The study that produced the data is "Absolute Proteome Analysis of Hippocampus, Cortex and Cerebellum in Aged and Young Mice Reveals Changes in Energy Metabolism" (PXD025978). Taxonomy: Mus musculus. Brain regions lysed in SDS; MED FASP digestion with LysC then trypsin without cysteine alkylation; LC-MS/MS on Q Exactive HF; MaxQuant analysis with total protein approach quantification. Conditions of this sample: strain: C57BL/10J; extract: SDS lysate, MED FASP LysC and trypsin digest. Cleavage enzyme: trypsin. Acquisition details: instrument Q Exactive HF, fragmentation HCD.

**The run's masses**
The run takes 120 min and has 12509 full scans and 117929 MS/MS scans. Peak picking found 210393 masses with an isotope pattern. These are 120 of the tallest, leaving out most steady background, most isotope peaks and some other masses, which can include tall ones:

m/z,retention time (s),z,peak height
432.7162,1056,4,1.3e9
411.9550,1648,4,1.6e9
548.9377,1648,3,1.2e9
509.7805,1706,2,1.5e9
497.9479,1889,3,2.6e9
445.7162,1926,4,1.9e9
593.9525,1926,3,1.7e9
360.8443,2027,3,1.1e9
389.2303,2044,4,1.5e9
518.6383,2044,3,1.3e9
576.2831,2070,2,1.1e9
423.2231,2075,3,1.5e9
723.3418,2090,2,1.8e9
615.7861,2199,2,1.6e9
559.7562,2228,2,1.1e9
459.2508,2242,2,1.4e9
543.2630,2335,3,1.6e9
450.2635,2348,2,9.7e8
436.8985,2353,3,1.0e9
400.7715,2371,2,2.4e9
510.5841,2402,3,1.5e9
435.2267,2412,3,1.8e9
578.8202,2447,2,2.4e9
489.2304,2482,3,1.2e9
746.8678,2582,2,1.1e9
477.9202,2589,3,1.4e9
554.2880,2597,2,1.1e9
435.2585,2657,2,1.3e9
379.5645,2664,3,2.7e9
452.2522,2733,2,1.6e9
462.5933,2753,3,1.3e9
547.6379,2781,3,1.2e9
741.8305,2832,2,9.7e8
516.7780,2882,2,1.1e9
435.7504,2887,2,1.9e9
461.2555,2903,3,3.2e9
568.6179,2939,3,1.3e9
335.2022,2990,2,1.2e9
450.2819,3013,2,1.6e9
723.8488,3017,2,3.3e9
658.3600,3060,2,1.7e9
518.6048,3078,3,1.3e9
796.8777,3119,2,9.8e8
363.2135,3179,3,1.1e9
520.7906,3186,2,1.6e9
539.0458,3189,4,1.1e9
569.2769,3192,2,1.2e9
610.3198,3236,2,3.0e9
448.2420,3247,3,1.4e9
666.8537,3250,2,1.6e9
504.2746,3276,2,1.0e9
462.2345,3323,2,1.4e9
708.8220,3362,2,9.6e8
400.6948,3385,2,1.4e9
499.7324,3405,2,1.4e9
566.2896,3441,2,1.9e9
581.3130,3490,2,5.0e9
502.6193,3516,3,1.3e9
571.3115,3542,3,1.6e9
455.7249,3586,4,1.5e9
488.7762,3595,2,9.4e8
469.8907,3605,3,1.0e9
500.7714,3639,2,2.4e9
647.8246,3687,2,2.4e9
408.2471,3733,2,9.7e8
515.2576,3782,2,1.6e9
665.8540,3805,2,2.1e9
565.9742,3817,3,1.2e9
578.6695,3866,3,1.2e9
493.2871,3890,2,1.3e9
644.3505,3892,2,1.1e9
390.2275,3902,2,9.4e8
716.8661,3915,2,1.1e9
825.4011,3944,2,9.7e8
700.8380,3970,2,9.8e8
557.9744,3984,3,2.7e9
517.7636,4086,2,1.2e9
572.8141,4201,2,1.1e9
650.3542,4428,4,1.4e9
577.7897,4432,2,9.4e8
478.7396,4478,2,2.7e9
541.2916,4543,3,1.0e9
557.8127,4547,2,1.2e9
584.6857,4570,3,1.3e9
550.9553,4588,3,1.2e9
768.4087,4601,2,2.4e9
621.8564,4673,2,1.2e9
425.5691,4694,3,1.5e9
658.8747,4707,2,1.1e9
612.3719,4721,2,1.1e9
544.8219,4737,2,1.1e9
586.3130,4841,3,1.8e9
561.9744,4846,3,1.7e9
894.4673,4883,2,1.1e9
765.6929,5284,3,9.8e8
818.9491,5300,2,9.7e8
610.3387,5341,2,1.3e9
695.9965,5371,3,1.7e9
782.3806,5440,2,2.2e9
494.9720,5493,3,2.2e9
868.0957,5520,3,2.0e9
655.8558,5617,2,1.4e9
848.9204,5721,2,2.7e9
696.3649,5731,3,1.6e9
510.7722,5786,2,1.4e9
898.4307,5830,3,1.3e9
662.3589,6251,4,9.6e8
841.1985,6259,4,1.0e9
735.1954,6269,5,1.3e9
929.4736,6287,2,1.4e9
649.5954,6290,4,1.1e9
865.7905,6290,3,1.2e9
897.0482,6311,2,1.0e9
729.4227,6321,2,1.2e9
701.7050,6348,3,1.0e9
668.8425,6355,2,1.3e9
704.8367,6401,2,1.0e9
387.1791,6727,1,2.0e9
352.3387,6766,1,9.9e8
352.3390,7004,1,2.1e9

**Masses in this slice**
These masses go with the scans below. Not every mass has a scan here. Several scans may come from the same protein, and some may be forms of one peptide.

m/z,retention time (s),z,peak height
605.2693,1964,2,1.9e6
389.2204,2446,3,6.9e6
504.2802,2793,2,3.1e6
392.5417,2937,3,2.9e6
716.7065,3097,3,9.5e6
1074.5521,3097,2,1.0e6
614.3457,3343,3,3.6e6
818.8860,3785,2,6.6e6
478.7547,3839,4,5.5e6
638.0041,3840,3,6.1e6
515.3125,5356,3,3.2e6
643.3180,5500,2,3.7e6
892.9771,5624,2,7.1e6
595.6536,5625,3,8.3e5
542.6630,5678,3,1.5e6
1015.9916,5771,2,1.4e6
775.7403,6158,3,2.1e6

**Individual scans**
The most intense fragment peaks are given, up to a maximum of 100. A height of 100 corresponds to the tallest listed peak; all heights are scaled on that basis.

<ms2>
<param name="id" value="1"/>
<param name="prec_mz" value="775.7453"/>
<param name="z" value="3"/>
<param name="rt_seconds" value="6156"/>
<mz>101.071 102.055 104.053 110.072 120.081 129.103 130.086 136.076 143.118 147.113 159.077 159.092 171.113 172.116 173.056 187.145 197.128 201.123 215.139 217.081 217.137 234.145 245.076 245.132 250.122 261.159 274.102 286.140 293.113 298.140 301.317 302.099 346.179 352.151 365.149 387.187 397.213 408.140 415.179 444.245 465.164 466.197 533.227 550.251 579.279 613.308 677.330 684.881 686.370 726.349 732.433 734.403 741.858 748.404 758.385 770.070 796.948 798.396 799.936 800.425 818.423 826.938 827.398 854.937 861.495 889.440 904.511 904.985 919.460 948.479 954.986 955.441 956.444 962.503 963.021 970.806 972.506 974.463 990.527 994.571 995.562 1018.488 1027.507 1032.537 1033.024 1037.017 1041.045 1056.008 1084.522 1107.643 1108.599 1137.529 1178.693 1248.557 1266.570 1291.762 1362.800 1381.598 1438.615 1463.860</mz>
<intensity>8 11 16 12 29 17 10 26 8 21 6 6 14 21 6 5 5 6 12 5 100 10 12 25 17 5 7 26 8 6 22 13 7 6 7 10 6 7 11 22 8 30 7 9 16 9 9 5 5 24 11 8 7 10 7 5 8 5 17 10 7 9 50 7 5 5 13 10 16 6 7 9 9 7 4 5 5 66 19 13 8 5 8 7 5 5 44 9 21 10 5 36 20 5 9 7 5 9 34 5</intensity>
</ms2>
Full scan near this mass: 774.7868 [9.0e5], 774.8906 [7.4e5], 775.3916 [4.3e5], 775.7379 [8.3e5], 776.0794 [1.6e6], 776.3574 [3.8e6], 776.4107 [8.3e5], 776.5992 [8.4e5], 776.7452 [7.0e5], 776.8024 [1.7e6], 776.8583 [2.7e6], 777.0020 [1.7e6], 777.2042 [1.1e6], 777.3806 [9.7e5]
Matches:
  MITGDSQETAIAIASRLGLYSK 99%
Ions assigned: 101.071 -> immonium Q, 102.055 -> immonium E, 104.053 -> immonium M, 129.103 -> y_1-H2O, 130.086 -> y_1-NH3, 136.076 -> immonium Y, 147.113 -> y_1, 217.137 -> a_2, 234.145 -> y_2, 245.132 -> b_2, 274.102 -> int TGD, 346.179 -> b_3, 387.187 -> int ITGD, 397.213 -> y_3, 732.433 -> y_14(2+), 770.070 -> precursor-NH3(3+), 796.948 -> y_15(2+), 904.511 -> y_17(2+), 990.527 -> y_19(2+), 994.571 -> y_9, 1032.537 -> y_20-NH3(2+), 1041.045 -> y_20(2+), 1107.643 -> y_10, 1178.693 -> y_11, 1291.762 -> y_12, 1362.800 -> y_13, 1463.860 -> y_14
Likely also present: IGDEYFTFITDCK, 2+, precursor 776.36. Ions: 171.113 -> b_2, 250.122 -> y_2, 286.140 -> b_3, 365.149 -> y_3, 415.179 -> b_4, 466.197 -> y_4, 579.279 -> y_5, 726.349 -> y_6, 827.398 -> y_7, 974.463 -> y_8, 1137.529 -> y_9, 1266.570 -> y_10, 1381.598 -> y_11, 1438.615 -> y_12

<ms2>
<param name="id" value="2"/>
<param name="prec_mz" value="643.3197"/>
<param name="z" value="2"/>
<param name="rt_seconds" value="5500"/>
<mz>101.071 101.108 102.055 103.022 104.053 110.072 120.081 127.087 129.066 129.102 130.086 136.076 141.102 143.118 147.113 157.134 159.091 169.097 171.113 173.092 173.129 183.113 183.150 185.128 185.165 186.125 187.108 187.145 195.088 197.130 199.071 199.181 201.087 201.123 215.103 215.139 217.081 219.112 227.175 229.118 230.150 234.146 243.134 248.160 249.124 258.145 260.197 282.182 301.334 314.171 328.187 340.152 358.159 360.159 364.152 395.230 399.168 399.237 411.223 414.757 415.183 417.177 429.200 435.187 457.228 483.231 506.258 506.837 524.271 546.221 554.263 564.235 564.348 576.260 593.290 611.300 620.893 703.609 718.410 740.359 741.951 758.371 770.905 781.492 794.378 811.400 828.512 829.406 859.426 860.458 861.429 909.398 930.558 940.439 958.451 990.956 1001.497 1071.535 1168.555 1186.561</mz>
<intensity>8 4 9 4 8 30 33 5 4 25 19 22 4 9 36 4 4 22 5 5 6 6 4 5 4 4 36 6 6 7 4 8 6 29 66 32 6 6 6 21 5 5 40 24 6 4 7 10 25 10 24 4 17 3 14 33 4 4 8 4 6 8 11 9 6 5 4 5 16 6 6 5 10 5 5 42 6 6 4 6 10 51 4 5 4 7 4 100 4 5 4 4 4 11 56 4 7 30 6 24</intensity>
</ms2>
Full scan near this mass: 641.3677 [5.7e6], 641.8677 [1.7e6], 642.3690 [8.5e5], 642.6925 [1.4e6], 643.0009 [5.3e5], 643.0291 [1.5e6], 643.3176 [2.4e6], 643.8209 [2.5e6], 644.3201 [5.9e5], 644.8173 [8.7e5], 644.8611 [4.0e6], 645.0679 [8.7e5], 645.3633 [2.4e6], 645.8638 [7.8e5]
Matches:
  VDLEAFSEFTK 99%
Ions assigned: 101.108 -> immonium K, 102.055 -> immonium E, 120.081 -> immonium F, 129.102 -> y_1-H2O, 130.086 -> y_1-NH3, 147.113 -> y_1, 173.092 -> int EA-CO, 187.108 -> a_2, 199.071 -> int SE-H2O, 201.087 -> int EA, 201.123 -> int DL-CO, 215.103 -> b_2, 215.139 -> int LE-CO, 217.081 -> int SE, 219.112 -> int AF, 229.118 -> int DL, 230.150 -> y_2-H2O, 243.134 -> int LE, 248.160 -> y_2, 249.124 -> int FT, 314.171 -> int LEA, 328.187 -> b_3, 340.152 -> int DLE-H2O, 358.159 -> int DLE, 364.152 -> int FSE, 395.230 -> y_3, 429.200 -> int DLEA, 435.187 -> int EAFS, 457.228 -> b_4, 506.258 -> y_4-H2O, 524.271 -> y_4, 593.290 -> y_5-H2O, 611.300 -> y_5, 740.359 -> y_6-H2O, 758.371 -> y_6, 811.400 -> y_7-H2O, 829.406 -> y_7, 940.439 -> y_8-H2O, 958.451 -> y_8, 1071.535 -> y_9, 1168.555 -> y_10-H2O, 1186.561 -> y_10

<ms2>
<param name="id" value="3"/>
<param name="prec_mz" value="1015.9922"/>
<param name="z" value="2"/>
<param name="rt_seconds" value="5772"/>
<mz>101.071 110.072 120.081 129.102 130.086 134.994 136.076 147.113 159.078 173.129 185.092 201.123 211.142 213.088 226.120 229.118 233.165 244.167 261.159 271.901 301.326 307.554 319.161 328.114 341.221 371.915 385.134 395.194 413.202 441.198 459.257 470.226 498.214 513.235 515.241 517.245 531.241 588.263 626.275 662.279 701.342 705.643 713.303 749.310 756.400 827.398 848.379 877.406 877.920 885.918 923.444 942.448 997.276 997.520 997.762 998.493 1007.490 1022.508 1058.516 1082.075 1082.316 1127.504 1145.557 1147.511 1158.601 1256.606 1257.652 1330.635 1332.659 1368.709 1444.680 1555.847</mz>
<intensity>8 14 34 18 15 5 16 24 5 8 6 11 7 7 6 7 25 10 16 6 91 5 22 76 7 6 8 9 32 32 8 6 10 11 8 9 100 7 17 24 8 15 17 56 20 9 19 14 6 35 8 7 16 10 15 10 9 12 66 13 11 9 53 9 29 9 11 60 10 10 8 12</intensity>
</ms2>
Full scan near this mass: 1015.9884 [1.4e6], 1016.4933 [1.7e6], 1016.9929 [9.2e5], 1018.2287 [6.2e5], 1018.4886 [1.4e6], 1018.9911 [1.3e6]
Matches:
  FLPDDIGQSPIVSMPDGDK 99%
Ions assigned: 101.071 -> immonium Q, 120.081 -> immonium F, 129.102 -> y_1-H2O, 130.086 -> y_1-NH3, 147.113 -> y_1, 185.092 -> int SP, 201.123 -> int DI-CO, 211.142 -> int LP, 213.088 -> int PD, 229.118 -> int DI, 233.165 -> a_2, 261.159 -> b_2, 319.161 -> y_3, 328.114 -> int PDD, 385.134 -> int PDGD, 441.198 -> int LPDD, 513.235 -> y_5-H2O, 531.241 -> y_5, 588.263 -> b_5, 626.275 -> int PDDIGQ, 662.279 -> y_6, 701.342 -> b_6, 749.310 -> y_7, 848.379 -> y_8, 877.406 -> y_17-NH3(2+), 885.918 -> y_17(2+), 942.448 -> y_18(2+), 1007.490 -> precursor-NH3(2+), 1058.516 -> y_10, 1145.557 -> y_11, 1330.635 -> y_13

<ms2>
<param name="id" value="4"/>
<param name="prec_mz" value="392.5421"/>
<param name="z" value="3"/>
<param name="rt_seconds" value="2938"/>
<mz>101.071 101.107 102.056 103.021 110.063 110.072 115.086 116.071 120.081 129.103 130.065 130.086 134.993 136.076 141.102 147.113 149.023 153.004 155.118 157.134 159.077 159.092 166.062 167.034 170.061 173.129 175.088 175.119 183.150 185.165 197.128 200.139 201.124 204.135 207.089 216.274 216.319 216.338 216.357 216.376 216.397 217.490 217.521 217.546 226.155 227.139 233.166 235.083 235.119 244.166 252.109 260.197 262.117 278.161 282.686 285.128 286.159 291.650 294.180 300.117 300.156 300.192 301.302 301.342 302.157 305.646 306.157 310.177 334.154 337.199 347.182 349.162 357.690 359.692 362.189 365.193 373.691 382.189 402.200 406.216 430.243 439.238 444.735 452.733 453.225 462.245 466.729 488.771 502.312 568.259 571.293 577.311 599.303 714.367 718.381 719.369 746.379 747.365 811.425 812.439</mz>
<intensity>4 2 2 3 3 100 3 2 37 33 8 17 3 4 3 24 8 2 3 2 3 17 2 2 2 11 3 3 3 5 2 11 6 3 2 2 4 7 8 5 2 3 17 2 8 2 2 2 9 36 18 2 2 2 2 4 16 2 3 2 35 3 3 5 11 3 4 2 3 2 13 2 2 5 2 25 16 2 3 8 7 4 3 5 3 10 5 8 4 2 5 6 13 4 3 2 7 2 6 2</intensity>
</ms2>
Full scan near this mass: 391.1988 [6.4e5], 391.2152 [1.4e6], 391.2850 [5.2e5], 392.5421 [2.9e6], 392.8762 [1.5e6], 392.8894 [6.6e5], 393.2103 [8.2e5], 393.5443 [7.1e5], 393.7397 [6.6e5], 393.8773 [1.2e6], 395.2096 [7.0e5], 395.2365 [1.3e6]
Matches:
  HNIPHFWPK 99%
Ions assigned: 101.107 -> immonium K, 110.072 -> immonium H, 120.081 -> immonium F, 129.103 -> y_1-H2O, 130.086 -> y_1-NH3, 147.113 -> y_1, 159.092 -> immonium W, 226.155 -> y_2-H2O, 227.139 -> y_2-NH3, 235.083 -> b_2-NH3, 235.119 -> int PH, 244.166 -> y_2, 252.109 -> b_2, 300.156 -> b_5(2+), 306.157 -> int FW-CO, 334.154 -> int FW, 337.199 -> a_3, 347.182 -> b_3-H2O, 357.690 -> y_5(2+), 365.193 -> b_3, 373.691 -> b_6(2+), 382.189 -> int PHF, 406.216 -> y_6(2+), 430.243 -> y_3, 462.245 -> b_4, 466.729 -> b_7(2+), 577.311 -> y_4, 599.303 -> b_5, 714.367 -> y_5, 718.381 -> a_6, 746.379 -> b_6, 811.425 -> y_6

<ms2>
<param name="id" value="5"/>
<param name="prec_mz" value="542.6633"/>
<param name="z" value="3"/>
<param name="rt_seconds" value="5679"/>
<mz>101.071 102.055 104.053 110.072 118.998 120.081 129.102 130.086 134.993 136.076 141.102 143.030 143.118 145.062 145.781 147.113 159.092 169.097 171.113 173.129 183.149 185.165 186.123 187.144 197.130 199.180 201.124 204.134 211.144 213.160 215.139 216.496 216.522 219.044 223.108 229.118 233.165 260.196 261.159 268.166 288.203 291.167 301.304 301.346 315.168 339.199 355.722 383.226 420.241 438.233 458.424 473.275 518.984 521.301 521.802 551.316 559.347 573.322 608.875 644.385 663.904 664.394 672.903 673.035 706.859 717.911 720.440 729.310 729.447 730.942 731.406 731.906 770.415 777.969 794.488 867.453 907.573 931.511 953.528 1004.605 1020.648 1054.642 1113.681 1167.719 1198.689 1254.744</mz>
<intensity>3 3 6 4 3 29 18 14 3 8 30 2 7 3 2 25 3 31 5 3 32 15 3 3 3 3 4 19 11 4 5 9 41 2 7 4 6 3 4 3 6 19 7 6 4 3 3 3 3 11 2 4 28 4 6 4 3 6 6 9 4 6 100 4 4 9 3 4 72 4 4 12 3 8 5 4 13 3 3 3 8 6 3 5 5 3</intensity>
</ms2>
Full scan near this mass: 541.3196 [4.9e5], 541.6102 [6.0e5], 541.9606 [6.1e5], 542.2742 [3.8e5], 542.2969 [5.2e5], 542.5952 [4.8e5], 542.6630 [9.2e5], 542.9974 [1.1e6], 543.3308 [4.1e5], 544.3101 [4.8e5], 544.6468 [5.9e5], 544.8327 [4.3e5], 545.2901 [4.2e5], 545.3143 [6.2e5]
Matches:
  APLGASPRLVLLFSGK 99%
Ions assigned: 120.081 -> immonium F, 129.102 -> y_1-H2O, 130.086 -> y_1-NH3, 141.102 -> a_2, 143.118 -> int LG-CO, 145.062 -> int SG, 147.113 -> y_1, 169.097 -> b_2, 171.113 -> int LG, 183.149 -> int PL-CO, 185.165 -> int LV-CO, 186.123 -> y_2-H2O, 204.134 -> y_2, 211.144 -> int PL, 213.160 -> int LV, 233.165 -> int LF-CO, 261.159 -> int LF, 268.166 -> int PLG, 291.167 -> y_3, 339.199 -> b_4, 438.233 -> y_4, 473.275 -> b_10-NH3(2+), 518.984 -> y_15(3+), 551.316 -> y_5, 608.875 -> y_11(2+), 644.385 -> y_12(2+), 663.904 -> y_13-H2O(2+), 664.394 -> y_6, 672.903 -> y_13(2+), 720.440 -> y_14-H2O(2+), 729.447 -> y_14(2+), 777.969 -> y_15(2+)

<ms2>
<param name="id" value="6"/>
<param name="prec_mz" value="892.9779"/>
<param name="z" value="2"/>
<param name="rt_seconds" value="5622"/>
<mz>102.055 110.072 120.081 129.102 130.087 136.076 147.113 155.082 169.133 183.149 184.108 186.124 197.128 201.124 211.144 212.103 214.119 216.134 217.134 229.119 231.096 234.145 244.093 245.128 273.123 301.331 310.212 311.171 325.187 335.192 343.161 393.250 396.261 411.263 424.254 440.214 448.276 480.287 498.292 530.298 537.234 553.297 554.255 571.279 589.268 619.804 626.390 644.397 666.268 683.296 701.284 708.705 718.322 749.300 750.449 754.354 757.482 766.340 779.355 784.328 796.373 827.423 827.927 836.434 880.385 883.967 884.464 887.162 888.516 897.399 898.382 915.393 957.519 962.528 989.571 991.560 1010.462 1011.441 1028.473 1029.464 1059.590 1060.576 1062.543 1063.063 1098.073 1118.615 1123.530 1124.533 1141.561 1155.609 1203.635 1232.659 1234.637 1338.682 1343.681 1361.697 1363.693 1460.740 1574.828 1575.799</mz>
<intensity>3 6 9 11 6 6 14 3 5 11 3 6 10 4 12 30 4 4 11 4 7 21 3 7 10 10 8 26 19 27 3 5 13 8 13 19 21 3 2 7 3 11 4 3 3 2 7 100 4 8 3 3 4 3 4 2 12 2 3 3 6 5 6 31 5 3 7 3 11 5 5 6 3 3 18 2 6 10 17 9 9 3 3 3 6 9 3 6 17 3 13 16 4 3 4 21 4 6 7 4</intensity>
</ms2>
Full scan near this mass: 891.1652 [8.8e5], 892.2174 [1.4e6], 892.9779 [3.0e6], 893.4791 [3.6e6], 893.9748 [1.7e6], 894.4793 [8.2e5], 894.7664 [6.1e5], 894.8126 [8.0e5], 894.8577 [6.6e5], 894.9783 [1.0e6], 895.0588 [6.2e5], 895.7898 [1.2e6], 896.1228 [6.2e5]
Matches:
  IPNVENETMIPVLTSK 99%
Ions assigned: 102.055 -> immonium E, 129.102 -> y_1-H2O, 130.087 -> y_1-NH3, 147.113 -> y_1, 169.133 -> int PV-CO, 183.149 -> a_2, 184.108 -> int PN-CO, 186.124 -> int NV-CO, 197.128 -> int PV, 201.124 -> int VE-CO, 211.144 -> b_2, 212.103 -> int PN, 214.119 -> int NV, 216.134 -> y_2-H2O, 229.119 -> int VE, 231.096 -> int ET, 234.145 -> y_2, 244.093 -> int EN, 310.212 -> int IPV, 311.171 -> int PNV, 325.187 -> b_3, 335.192 -> y_3, 343.161 -> int NVE, 396.261 -> a_4, 411.263 -> int PVLT, 424.254 -> b_4, 440.214 -> int PNVE, 448.276 -> y_4, 498.292 -> int PVLTS, 553.297 -> b_5, 554.255 -> int PNVEN, 626.390 -> y_6-H2O, 644.397 -> y_6, 683.296 -> int PNVENE, 757.482 -> y_7, 779.355 -> b_7-NH3, 827.423 -> y_15-H2O(2+), 827.927 -> y_15-NH3(2+), 836.434 -> y_15(2+), 883.967 -> precursor-H2O(2+), 884.464 -> precursor-NH3(2+), 888.516 -> y_8, 989.571 -> y_9, 1010.462 -> b_9-H2O, 1011.441 -> b_9-NH3, 1028.473 -> b_9, 1118.615 -> y_10, 1124.533 -> b_10-NH3, 1141.561 -> b_10, 1232.659 -> y_11, 1343.681 -> y_12-H2O, 1361.697 -> y_12

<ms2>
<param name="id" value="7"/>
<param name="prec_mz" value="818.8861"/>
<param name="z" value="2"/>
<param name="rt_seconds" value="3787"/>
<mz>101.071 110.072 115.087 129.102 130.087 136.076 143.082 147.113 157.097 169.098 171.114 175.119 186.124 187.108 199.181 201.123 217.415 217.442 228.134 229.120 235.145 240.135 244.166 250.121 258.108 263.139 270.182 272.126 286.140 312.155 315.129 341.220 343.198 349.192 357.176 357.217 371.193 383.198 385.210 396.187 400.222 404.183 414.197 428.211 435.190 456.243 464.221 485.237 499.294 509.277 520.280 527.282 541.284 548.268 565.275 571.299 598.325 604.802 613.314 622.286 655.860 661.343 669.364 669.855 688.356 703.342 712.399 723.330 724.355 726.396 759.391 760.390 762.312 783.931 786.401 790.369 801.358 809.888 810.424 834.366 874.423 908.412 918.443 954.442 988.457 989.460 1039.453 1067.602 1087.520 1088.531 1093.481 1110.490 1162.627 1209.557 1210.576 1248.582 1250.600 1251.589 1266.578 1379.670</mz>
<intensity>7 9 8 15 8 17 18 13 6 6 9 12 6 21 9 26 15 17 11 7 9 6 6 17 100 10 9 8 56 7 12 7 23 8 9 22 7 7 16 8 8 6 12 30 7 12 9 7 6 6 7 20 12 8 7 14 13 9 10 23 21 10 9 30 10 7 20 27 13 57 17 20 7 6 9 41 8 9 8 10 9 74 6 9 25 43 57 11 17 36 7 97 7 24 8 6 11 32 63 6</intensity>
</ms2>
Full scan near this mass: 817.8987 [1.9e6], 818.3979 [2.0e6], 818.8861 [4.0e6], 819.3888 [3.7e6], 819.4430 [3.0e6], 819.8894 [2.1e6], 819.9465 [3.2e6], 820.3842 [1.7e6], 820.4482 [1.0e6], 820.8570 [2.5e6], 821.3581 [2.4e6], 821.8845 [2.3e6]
Matches:
  AADIGVAMGQTGTDVCK 99%
Ions assigned: 101.071 -> immonium Q, 115.087 -> a_2, 129.102 -> y_1-H2O, 130.087 -> y_1-NH3, 143.082 -> b_2, 147.113 -> y_1, 228.134 -> int GVA, 250.121 -> y_2, 258.108 -> b_3, 270.182 -> int IGV, 286.140 -> int DIG, 341.220 -> int IGVA, 343.198 -> a_4, 349.192 -> y_3, 357.176 -> int ADIG, 371.193 -> b_4, 385.210 -> int DIGV, 400.222 -> a_5, 428.211 -> b_5, 464.221 -> y_4, 509.277 -> b_6-H2O, 527.282 -> b_6, 622.286 -> y_6, 723.330 -> y_7, 809.888 -> precursor-H2O(2+), 834.366 -> y_8-NH3, 908.412 -> y_9, 1039.453 -> y_10, 1110.490 -> y_11, 1209.557 -> y_12, 1266.578 -> y_13, 1379.670 -> y_14

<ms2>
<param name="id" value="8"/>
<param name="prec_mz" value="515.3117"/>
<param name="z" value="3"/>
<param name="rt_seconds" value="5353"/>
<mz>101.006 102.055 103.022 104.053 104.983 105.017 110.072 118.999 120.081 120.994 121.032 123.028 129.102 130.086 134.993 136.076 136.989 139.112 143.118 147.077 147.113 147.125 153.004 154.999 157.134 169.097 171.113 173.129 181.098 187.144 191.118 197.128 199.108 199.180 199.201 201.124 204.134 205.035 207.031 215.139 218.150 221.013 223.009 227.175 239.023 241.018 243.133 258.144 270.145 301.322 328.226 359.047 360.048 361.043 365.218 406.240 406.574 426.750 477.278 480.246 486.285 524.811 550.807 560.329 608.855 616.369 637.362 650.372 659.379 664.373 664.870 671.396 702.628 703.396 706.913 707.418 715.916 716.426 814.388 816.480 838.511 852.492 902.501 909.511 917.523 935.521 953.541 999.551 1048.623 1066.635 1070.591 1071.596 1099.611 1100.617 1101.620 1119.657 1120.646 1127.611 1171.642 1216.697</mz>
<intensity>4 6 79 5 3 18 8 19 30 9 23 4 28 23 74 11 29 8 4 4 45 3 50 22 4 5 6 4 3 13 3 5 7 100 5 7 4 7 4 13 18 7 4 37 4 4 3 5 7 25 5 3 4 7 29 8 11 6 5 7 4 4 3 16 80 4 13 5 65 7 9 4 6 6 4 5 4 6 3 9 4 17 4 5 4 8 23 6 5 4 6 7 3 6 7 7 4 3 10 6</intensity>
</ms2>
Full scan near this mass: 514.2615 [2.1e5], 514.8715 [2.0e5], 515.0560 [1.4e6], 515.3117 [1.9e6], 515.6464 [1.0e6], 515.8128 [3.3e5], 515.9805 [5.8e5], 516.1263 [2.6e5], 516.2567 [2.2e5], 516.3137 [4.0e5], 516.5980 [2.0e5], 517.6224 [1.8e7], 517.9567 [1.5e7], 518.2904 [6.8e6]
Matches:
  IITPAITRVVDFAK 99%
Ions assigned: 120.081 -> immonium F, 129.102 -> y_1-H2O, 130.086 -> y_1-NH3, 147.113 -> y_1, 169.097 -> int PA, 171.113 -> int TP-CO, 181.098 -> int TP-H2O, 187.144 -> int IT-CO, 197.128 -> int IT-H2O, 199.108 -> int TP, 199.180 -> a_2, 201.124 -> y_2-NH3, 215.139 -> int IT, 218.150 -> y_2, 227.175 -> b_2, 270.145 -> int TPA, 328.226 -> b_3, 365.218 -> y_3, 406.240 -> y_11(3+), 406.574 -> y_11(3+) 13C, 480.246 -> y_4, 524.811 -> y_9(2+), 560.329 -> y_10(2+), 608.855 -> y_11(2+), 650.372 -> y_12-H2O(2+), 659.379 -> y_12(2+), 706.913 -> y_13-H2O(2+), 707.418 -> y_13-H2O(2+) 13C, 715.916 -> y_13(2+), 816.480 -> y_7-H2O, 917.523 -> y_8-H2O, 935.521 -> y_8, 1048.623 -> y_9, 1119.657 -> y_10, 1216.697 -> y_11

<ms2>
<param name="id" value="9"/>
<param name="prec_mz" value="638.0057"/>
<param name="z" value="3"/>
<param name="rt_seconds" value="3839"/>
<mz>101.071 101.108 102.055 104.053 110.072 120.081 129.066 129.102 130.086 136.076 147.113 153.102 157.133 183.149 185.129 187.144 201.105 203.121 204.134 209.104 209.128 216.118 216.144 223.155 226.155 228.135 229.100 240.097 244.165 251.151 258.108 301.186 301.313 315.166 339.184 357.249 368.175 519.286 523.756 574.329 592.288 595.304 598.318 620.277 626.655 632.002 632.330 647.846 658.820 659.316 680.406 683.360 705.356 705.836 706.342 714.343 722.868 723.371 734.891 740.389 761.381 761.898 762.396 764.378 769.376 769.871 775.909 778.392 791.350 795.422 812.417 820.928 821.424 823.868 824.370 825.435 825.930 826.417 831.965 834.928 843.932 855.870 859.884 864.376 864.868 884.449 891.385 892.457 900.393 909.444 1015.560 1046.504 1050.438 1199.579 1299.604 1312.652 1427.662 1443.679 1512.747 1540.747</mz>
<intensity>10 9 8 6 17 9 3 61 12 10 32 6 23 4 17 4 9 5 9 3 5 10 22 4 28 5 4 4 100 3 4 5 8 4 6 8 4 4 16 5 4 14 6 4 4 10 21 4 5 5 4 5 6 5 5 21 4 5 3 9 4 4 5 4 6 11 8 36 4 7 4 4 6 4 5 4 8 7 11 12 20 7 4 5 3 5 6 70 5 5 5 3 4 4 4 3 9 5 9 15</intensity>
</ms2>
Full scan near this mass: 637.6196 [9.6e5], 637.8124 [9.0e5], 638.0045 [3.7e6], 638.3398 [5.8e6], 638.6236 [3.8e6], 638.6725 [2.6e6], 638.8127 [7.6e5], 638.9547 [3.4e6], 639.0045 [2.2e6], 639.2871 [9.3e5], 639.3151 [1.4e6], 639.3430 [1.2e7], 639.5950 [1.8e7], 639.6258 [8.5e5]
Matches:
  KPMSSYLRFSTEQLPK 90%
Ions assigned: 101.071 -> immonium Q, 101.108 -> a_1, 102.055 -> immonium E, 104.053 -> immonium M, 120.081 -> immonium F, 129.102 -> y_1-H2O, 130.086 -> y_1-NH3, 136.076 -> immonium Y, 147.113 -> y_1, 201.105 -> int PM-CO, 209.128 -> b_2-NH3, 226.155 -> b_2, 229.100 -> int PM, 240.097 -> int EQ-H2O, 244.165 -> y_2, 258.108 -> int EQ, 339.184 -> b_3-H2O, 357.249 -> y_3, 595.304 -> y_15(3+), 632.002 -> precursor-H2O(3+), 632.330 -> precursor-NH3(3+), 705.356 -> b_12-H2O(2+), 705.836 -> b_12-NH3(2+), 706.342 -> b_12-NH3(2+) 13C, 714.343 -> b_12(2+), 734.891 -> y_12(2+), 769.376 -> b_13-H2O(2+), 769.871 -> b_13-NH3(2+), 778.392 -> b_13(2+), 825.930 -> b_14-H2O(2+), 826.417 -> b_14-NH3(2+), 834.928 -> b_14(2+), 843.932 -> y_14(2+), 892.457 -> y_15(2+)

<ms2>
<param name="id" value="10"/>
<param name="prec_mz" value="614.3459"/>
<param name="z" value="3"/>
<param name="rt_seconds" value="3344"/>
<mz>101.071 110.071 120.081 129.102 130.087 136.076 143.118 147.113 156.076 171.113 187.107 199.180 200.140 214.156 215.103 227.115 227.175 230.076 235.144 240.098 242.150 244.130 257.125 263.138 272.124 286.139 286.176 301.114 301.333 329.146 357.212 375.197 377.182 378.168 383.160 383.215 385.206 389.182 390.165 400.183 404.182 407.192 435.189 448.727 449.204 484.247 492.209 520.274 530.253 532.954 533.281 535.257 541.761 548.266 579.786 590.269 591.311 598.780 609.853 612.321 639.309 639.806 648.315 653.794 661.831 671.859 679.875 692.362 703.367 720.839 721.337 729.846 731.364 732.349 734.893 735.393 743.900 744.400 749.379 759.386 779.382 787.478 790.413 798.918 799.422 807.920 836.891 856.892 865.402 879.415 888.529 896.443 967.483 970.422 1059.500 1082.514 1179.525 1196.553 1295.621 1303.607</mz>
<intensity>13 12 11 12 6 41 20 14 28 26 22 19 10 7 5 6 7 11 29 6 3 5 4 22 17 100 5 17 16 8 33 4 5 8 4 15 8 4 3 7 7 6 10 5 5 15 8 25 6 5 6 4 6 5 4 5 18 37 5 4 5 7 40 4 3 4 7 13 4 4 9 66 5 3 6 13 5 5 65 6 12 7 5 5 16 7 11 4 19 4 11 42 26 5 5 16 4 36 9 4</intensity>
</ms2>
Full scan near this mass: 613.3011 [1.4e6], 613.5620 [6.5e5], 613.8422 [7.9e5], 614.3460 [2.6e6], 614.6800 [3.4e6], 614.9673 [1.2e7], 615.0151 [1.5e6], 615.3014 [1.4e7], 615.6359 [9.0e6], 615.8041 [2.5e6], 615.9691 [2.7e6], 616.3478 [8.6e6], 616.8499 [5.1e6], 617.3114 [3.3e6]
Matches:
  LLQQQNDITGLSRQVK 90%
Ions assigned: 101.071 -> immonium Q, 129.102 -> y_1-H2O, 130.087 -> y_1-NH3, 147.113 -> y_1, 199.180 -> a_2, 227.175 -> b_2, 357.212 -> y_3-NH3, 679.875 -> y_12(2+), 734.893 -> y_13-H2O(2+), 735.393 -> y_13-NH3(2+), 743.900 -> y_13(2+), 744.400 -> y_13(2+) 13C, 787.478 -> y_7, 798.918 -> y_14-H2O(2+), 799.422 -> y_14-NH3(2+), 807.920 -> y_14(2+), 888.529 -> y_8

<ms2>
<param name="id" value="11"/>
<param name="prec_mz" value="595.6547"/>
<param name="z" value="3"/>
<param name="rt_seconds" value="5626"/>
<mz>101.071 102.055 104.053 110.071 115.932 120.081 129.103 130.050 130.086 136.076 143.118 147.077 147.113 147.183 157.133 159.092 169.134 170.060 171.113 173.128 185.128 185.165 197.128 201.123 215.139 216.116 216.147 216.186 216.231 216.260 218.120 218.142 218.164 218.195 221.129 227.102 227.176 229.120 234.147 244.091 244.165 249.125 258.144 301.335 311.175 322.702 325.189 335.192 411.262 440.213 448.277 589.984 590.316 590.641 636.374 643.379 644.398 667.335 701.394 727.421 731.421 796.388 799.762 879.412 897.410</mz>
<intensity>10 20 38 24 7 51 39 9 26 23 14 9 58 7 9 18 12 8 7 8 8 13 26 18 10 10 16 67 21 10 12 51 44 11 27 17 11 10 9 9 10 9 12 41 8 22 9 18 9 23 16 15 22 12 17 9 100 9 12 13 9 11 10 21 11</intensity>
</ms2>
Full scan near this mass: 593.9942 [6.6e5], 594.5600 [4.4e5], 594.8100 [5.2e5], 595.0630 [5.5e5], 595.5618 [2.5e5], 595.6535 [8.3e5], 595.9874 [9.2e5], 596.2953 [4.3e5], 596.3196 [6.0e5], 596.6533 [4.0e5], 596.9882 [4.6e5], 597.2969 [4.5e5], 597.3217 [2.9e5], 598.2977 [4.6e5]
Same neutral mass as scan 6, at another charge and at about the same time. Recurring here: that scan's b_3, y_1, y_2, y_3, y_4 and y_6.
Matches:
  IPNVENETMIPVLTSK 99%
Ions assigned: 102.055 -> immonium E, 104.053 -> immonium M, 129.103 -> y_1-H2O, 130.086 -> y_1-NH3, 147.113 -> y_1, 159.092 -> y_3-H2O(2+), 234.147 -> y_2, 322.702 -> y_6(2+), 325.189 -> b_3, 335.192 -> y_3, 411.262 -> int PVLT, 440.213 -> int PNVE, 448.277 -> y_4, 589.984 -> precursor-NH3(3+), 590.316 -> precursor-NH3(3+) 13C, 644.398 -> y_6, 667.335 -> b_6, 796.388 -> b_7, 879.412 -> b_8-H2O

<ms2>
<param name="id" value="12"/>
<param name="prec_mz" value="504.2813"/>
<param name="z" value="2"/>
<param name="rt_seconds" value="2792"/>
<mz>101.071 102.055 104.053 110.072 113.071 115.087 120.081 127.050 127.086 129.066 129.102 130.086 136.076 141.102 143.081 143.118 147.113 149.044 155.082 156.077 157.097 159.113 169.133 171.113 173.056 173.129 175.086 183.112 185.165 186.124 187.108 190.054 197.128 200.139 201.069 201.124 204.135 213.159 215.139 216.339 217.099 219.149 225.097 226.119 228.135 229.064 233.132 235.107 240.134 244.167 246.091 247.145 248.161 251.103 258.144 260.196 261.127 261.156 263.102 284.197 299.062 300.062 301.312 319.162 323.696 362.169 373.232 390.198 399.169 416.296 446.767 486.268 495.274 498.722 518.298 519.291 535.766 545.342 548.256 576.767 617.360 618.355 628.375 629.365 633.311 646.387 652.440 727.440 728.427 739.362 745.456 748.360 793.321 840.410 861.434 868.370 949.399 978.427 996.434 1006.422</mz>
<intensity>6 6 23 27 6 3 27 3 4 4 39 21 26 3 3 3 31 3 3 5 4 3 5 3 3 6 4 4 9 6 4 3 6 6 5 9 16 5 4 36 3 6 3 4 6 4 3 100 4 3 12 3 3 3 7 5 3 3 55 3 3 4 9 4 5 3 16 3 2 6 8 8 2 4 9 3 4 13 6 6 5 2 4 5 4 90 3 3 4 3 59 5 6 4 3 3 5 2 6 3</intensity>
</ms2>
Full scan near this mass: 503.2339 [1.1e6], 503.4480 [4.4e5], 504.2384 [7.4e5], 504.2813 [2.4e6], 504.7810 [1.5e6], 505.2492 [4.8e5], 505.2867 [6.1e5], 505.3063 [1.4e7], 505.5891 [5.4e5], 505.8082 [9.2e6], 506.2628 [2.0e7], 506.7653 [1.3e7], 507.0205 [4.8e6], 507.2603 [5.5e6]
Matches:
  DFVTERLK 99%
Ions assigned: 102.055 -> immonium E, 120.081 -> immonium F, 129.102 -> y_1-H2O, 130.086 -> y_1-NH3, 147.113 -> y_1, 173.129 -> int VT-CO, 183.112 -> int VT-H2O, 201.124 -> int VT, 219.149 -> int FV-CO, 235.107 -> a_2, 247.145 -> int FV, 260.196 -> y_2, 263.102 -> b_2, 323.696 -> y_5(2+), 362.169 -> b_3, 373.232 -> y_6(2+), 416.296 -> y_3, 446.767 -> y_7(2+), 486.268 -> int VTER, 495.274 -> precursor-H2O(2+), 545.342 -> y_4, 628.375 -> y_5-H2O, 629.365 -> y_5-NH3, 646.387 -> y_5, 727.440 -> y_6-H2O, 728.427 -> y_6-NH3, 745.456 -> y_6, 748.360 -> b_6, 861.434 -> b_7

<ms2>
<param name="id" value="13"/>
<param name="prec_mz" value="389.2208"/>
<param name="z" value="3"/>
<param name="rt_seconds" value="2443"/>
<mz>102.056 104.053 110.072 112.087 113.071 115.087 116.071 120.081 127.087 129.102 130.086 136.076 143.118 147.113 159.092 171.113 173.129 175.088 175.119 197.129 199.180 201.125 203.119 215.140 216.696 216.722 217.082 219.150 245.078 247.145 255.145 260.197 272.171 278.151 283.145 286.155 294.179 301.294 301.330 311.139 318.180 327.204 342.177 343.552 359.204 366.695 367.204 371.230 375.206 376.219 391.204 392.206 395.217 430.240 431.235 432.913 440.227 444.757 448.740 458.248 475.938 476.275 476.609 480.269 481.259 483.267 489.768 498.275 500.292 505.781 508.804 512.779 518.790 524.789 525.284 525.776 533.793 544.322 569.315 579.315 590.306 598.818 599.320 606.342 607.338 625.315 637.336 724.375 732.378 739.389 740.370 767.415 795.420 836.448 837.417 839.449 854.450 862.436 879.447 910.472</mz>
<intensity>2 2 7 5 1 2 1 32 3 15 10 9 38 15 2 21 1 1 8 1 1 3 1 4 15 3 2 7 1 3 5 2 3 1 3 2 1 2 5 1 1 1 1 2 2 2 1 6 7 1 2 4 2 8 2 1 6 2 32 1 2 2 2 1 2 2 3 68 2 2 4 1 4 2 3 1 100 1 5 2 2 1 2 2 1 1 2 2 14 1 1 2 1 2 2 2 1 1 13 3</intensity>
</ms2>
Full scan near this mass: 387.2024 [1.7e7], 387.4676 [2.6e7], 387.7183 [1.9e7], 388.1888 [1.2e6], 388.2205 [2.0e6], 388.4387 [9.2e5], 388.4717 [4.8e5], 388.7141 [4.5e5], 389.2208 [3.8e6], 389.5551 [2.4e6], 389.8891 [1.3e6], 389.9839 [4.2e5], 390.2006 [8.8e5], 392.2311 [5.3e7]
Matches:
  VAVFYRASPR 99%
Ions assigned: 112.087 -> immonium R-NH3, 120.081 -> immonium F, 136.076 -> immonium Y, 143.118 -> a_2, 171.113 -> b_2, 175.119 -> y_1, 219.150 -> int VF-CO, 247.145 -> int VF, 255.145 -> y_2-NH3, 272.171 -> y_2, 283.145 -> int FY-CO, 311.139 -> int FY, 318.180 -> int AVF, 342.177 -> y_3-NH3, 359.204 -> y_3, 366.695 -> y_6-NH3(2+), 375.206 -> y_6(2+), 430.240 -> y_4, 440.227 -> y_7-NH3(2+), 448.740 -> y_7(2+), 498.275 -> y_8(2+), 524.789 -> y_9-H2O(2+), 525.284 -> y_9-NH3(2+), 533.793 -> y_9(2+), 569.315 -> y_5-NH3, 732.378 -> y_6-NH3, 879.447 -> y_7-NH3

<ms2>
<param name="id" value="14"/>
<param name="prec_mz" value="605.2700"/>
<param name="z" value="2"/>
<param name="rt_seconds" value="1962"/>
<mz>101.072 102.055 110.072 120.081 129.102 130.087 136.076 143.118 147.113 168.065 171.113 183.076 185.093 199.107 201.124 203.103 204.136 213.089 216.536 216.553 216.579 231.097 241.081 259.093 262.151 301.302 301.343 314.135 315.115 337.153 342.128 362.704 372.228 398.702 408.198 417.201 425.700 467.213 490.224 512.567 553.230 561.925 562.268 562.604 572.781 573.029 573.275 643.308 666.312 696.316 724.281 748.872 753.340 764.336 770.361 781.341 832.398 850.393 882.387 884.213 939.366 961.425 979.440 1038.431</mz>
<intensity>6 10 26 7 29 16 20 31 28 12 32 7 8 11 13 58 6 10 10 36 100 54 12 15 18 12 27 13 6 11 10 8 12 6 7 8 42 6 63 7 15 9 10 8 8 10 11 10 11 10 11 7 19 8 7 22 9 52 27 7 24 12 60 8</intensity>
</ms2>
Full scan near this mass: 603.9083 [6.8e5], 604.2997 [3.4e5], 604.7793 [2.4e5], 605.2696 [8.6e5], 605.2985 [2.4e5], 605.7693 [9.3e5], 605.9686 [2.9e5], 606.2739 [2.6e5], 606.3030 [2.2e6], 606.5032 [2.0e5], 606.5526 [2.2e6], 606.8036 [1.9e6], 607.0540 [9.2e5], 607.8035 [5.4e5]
Matches:
  TEPTDISESCK 99%
Ions assigned: 102.055 -> immonium E, 129.102 -> y_1-H2O, 130.087 -> y_1-NH3, 147.113 -> y_1, 203.103 -> a_2, 213.089 -> b_2-H2O, 231.097 -> b_2, 314.135 -> int PTD, 337.153 -> y_3, 417.201 -> int TDIS, 490.224 -> y_9(2+), 553.230 -> y_5, 666.312 -> y_6, 781.341 -> y_7, 882.387 -> y_8, 961.425 -> y_9-H2O, 979.440 -> y_9

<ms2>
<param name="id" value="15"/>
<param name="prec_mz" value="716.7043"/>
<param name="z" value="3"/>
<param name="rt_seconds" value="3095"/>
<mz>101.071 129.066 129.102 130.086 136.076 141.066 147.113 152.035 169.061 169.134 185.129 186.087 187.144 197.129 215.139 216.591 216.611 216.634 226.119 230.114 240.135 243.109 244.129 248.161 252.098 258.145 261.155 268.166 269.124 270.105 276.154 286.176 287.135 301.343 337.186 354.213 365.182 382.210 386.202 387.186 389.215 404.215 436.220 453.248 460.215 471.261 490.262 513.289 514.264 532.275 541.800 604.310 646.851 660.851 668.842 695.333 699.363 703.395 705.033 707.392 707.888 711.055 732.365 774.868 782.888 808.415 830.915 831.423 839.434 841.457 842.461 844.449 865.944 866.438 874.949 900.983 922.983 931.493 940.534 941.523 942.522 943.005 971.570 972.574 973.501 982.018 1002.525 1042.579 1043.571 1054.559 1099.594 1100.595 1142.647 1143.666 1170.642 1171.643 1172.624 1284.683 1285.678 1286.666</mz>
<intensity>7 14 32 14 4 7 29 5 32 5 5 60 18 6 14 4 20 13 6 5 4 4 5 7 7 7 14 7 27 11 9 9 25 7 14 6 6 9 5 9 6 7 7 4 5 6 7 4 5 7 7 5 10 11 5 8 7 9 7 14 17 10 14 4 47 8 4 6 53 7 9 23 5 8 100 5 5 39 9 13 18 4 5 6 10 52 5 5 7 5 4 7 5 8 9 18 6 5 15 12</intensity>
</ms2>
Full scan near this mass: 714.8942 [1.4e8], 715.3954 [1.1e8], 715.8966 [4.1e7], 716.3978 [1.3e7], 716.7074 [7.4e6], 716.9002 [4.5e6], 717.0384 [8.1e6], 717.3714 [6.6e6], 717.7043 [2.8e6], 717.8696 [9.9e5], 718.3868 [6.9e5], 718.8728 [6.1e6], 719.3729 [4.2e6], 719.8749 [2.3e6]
Matches:
  GQTLALTQQQRDLYQQEK 99%
Ions assigned: 101.071 -> immonium Q, 129.102 -> y_1-H2O, 130.086 -> y_1-NH3, 136.076 -> immonium Y, 147.113 -> y_1, 169.061 -> b_2-NH3, 185.129 -> int LA, 186.087 -> b_2, 187.144 -> int TL-CO, 197.129 -> int TL-H2O, 215.139 -> int TL, 230.114 -> int QT, 258.145 -> y_2-H2O, 268.166 -> int TLA-H2O, 269.124 -> b_3-H2O, 270.105 -> b_3-NH3, 276.154 -> y_2, 286.176 -> int TLA, 287.135 -> b_3, 382.210 -> b_4-H2O, 386.202 -> y_3-H2O, 387.186 -> y_3-NH3, 404.215 -> y_3, 453.248 -> b_5-H2O, 471.261 -> b_5, 514.264 -> y_4-H2O, 532.275 -> y_4, 604.310 -> y_9(2+), 695.333 -> y_5, 732.365 -> y_11(2+), 782.888 -> y_12(2+), 808.415 -> y_6, 830.915 -> y_13-NH3(2+), 831.423 -> y_13-NH3(2+) 13C, 839.434 -> y_13(2+), 865.944 -> y_14-H2O(2+), 866.438 -> y_14-NH3(2+), 874.949 -> y_14(2+), 922.983 -> y_15-NH3(2+), 931.493 -> y_15(2+), 973.501 -> y_16-NH3(2+), 982.018 -> y_16(2+)

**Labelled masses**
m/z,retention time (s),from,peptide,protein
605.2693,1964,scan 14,TEPTDISESCK,Trim33
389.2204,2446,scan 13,VAVFYRASPR,Atp2c1
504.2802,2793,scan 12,DFVTERLK,Pmvk
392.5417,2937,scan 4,HNIPHFWPK,Thra
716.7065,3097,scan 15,GQTLALTQQQRDLYQQEK,Atp2c1
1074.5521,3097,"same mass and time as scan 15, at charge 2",GQTLALTQQQRDLYQQEK,Atp2c1
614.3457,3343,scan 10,LLQQQNDITGLSRQVK,Trim33
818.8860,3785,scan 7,AADIGVAMGQTGTDVCK,Atp2c1
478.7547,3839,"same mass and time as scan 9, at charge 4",KPMSSYLRFSTEQLPK,Tfam
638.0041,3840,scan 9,KPMSSYLRFSTEQLPK,Tfam
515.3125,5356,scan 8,IITPAITRVVDFAK,Thra (or a close relative)
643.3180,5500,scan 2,VDLEAFSEFTK,Thra
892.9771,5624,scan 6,IPNVENETMIPVLTSK,Atp2c1
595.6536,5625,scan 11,IPNVENETMIPVLTSK,Atp2c1
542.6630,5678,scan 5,APLGASPRLVLLFSGK,Pmvk
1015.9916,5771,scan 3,FLPDDIGQSPIVSMPDGDK,Thra
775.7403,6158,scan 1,MITGDSQETAIAIASRLGLYSK,Atp2c1

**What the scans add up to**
- Scans 1, 6, 7, 11, 13 and 15: 5 peptides of Calcium-transporting ATPase type 2C member 1 (Atp2c1, Q80XR2). These scans cover residues 9-24, 496-513, 567-588, 613-622 and 653-669 of its 918 residues.
- Scans 2, 3, 4 and 8: 4 peptides of Thyroid hormone receptor alpha (Thra, P63058). These scans cover residues 191-234 and 358-366 of its 492 residues. 1 of the peptides could also come from a close relative.
- Scans 5 and 12: 2 peptides of Phosphomevalonate kinase (Pmvk, Q9D1G2). These scans cover residues 2-17 and 23-30 of its 192 residues.
- Scans 10 and 14: 2 peptides of E3 ubiquitin-protein ligase TRIM33 (Trim33, Q99PP7). These scans cover residues 411-426 and 855-865 of its 1142 residues.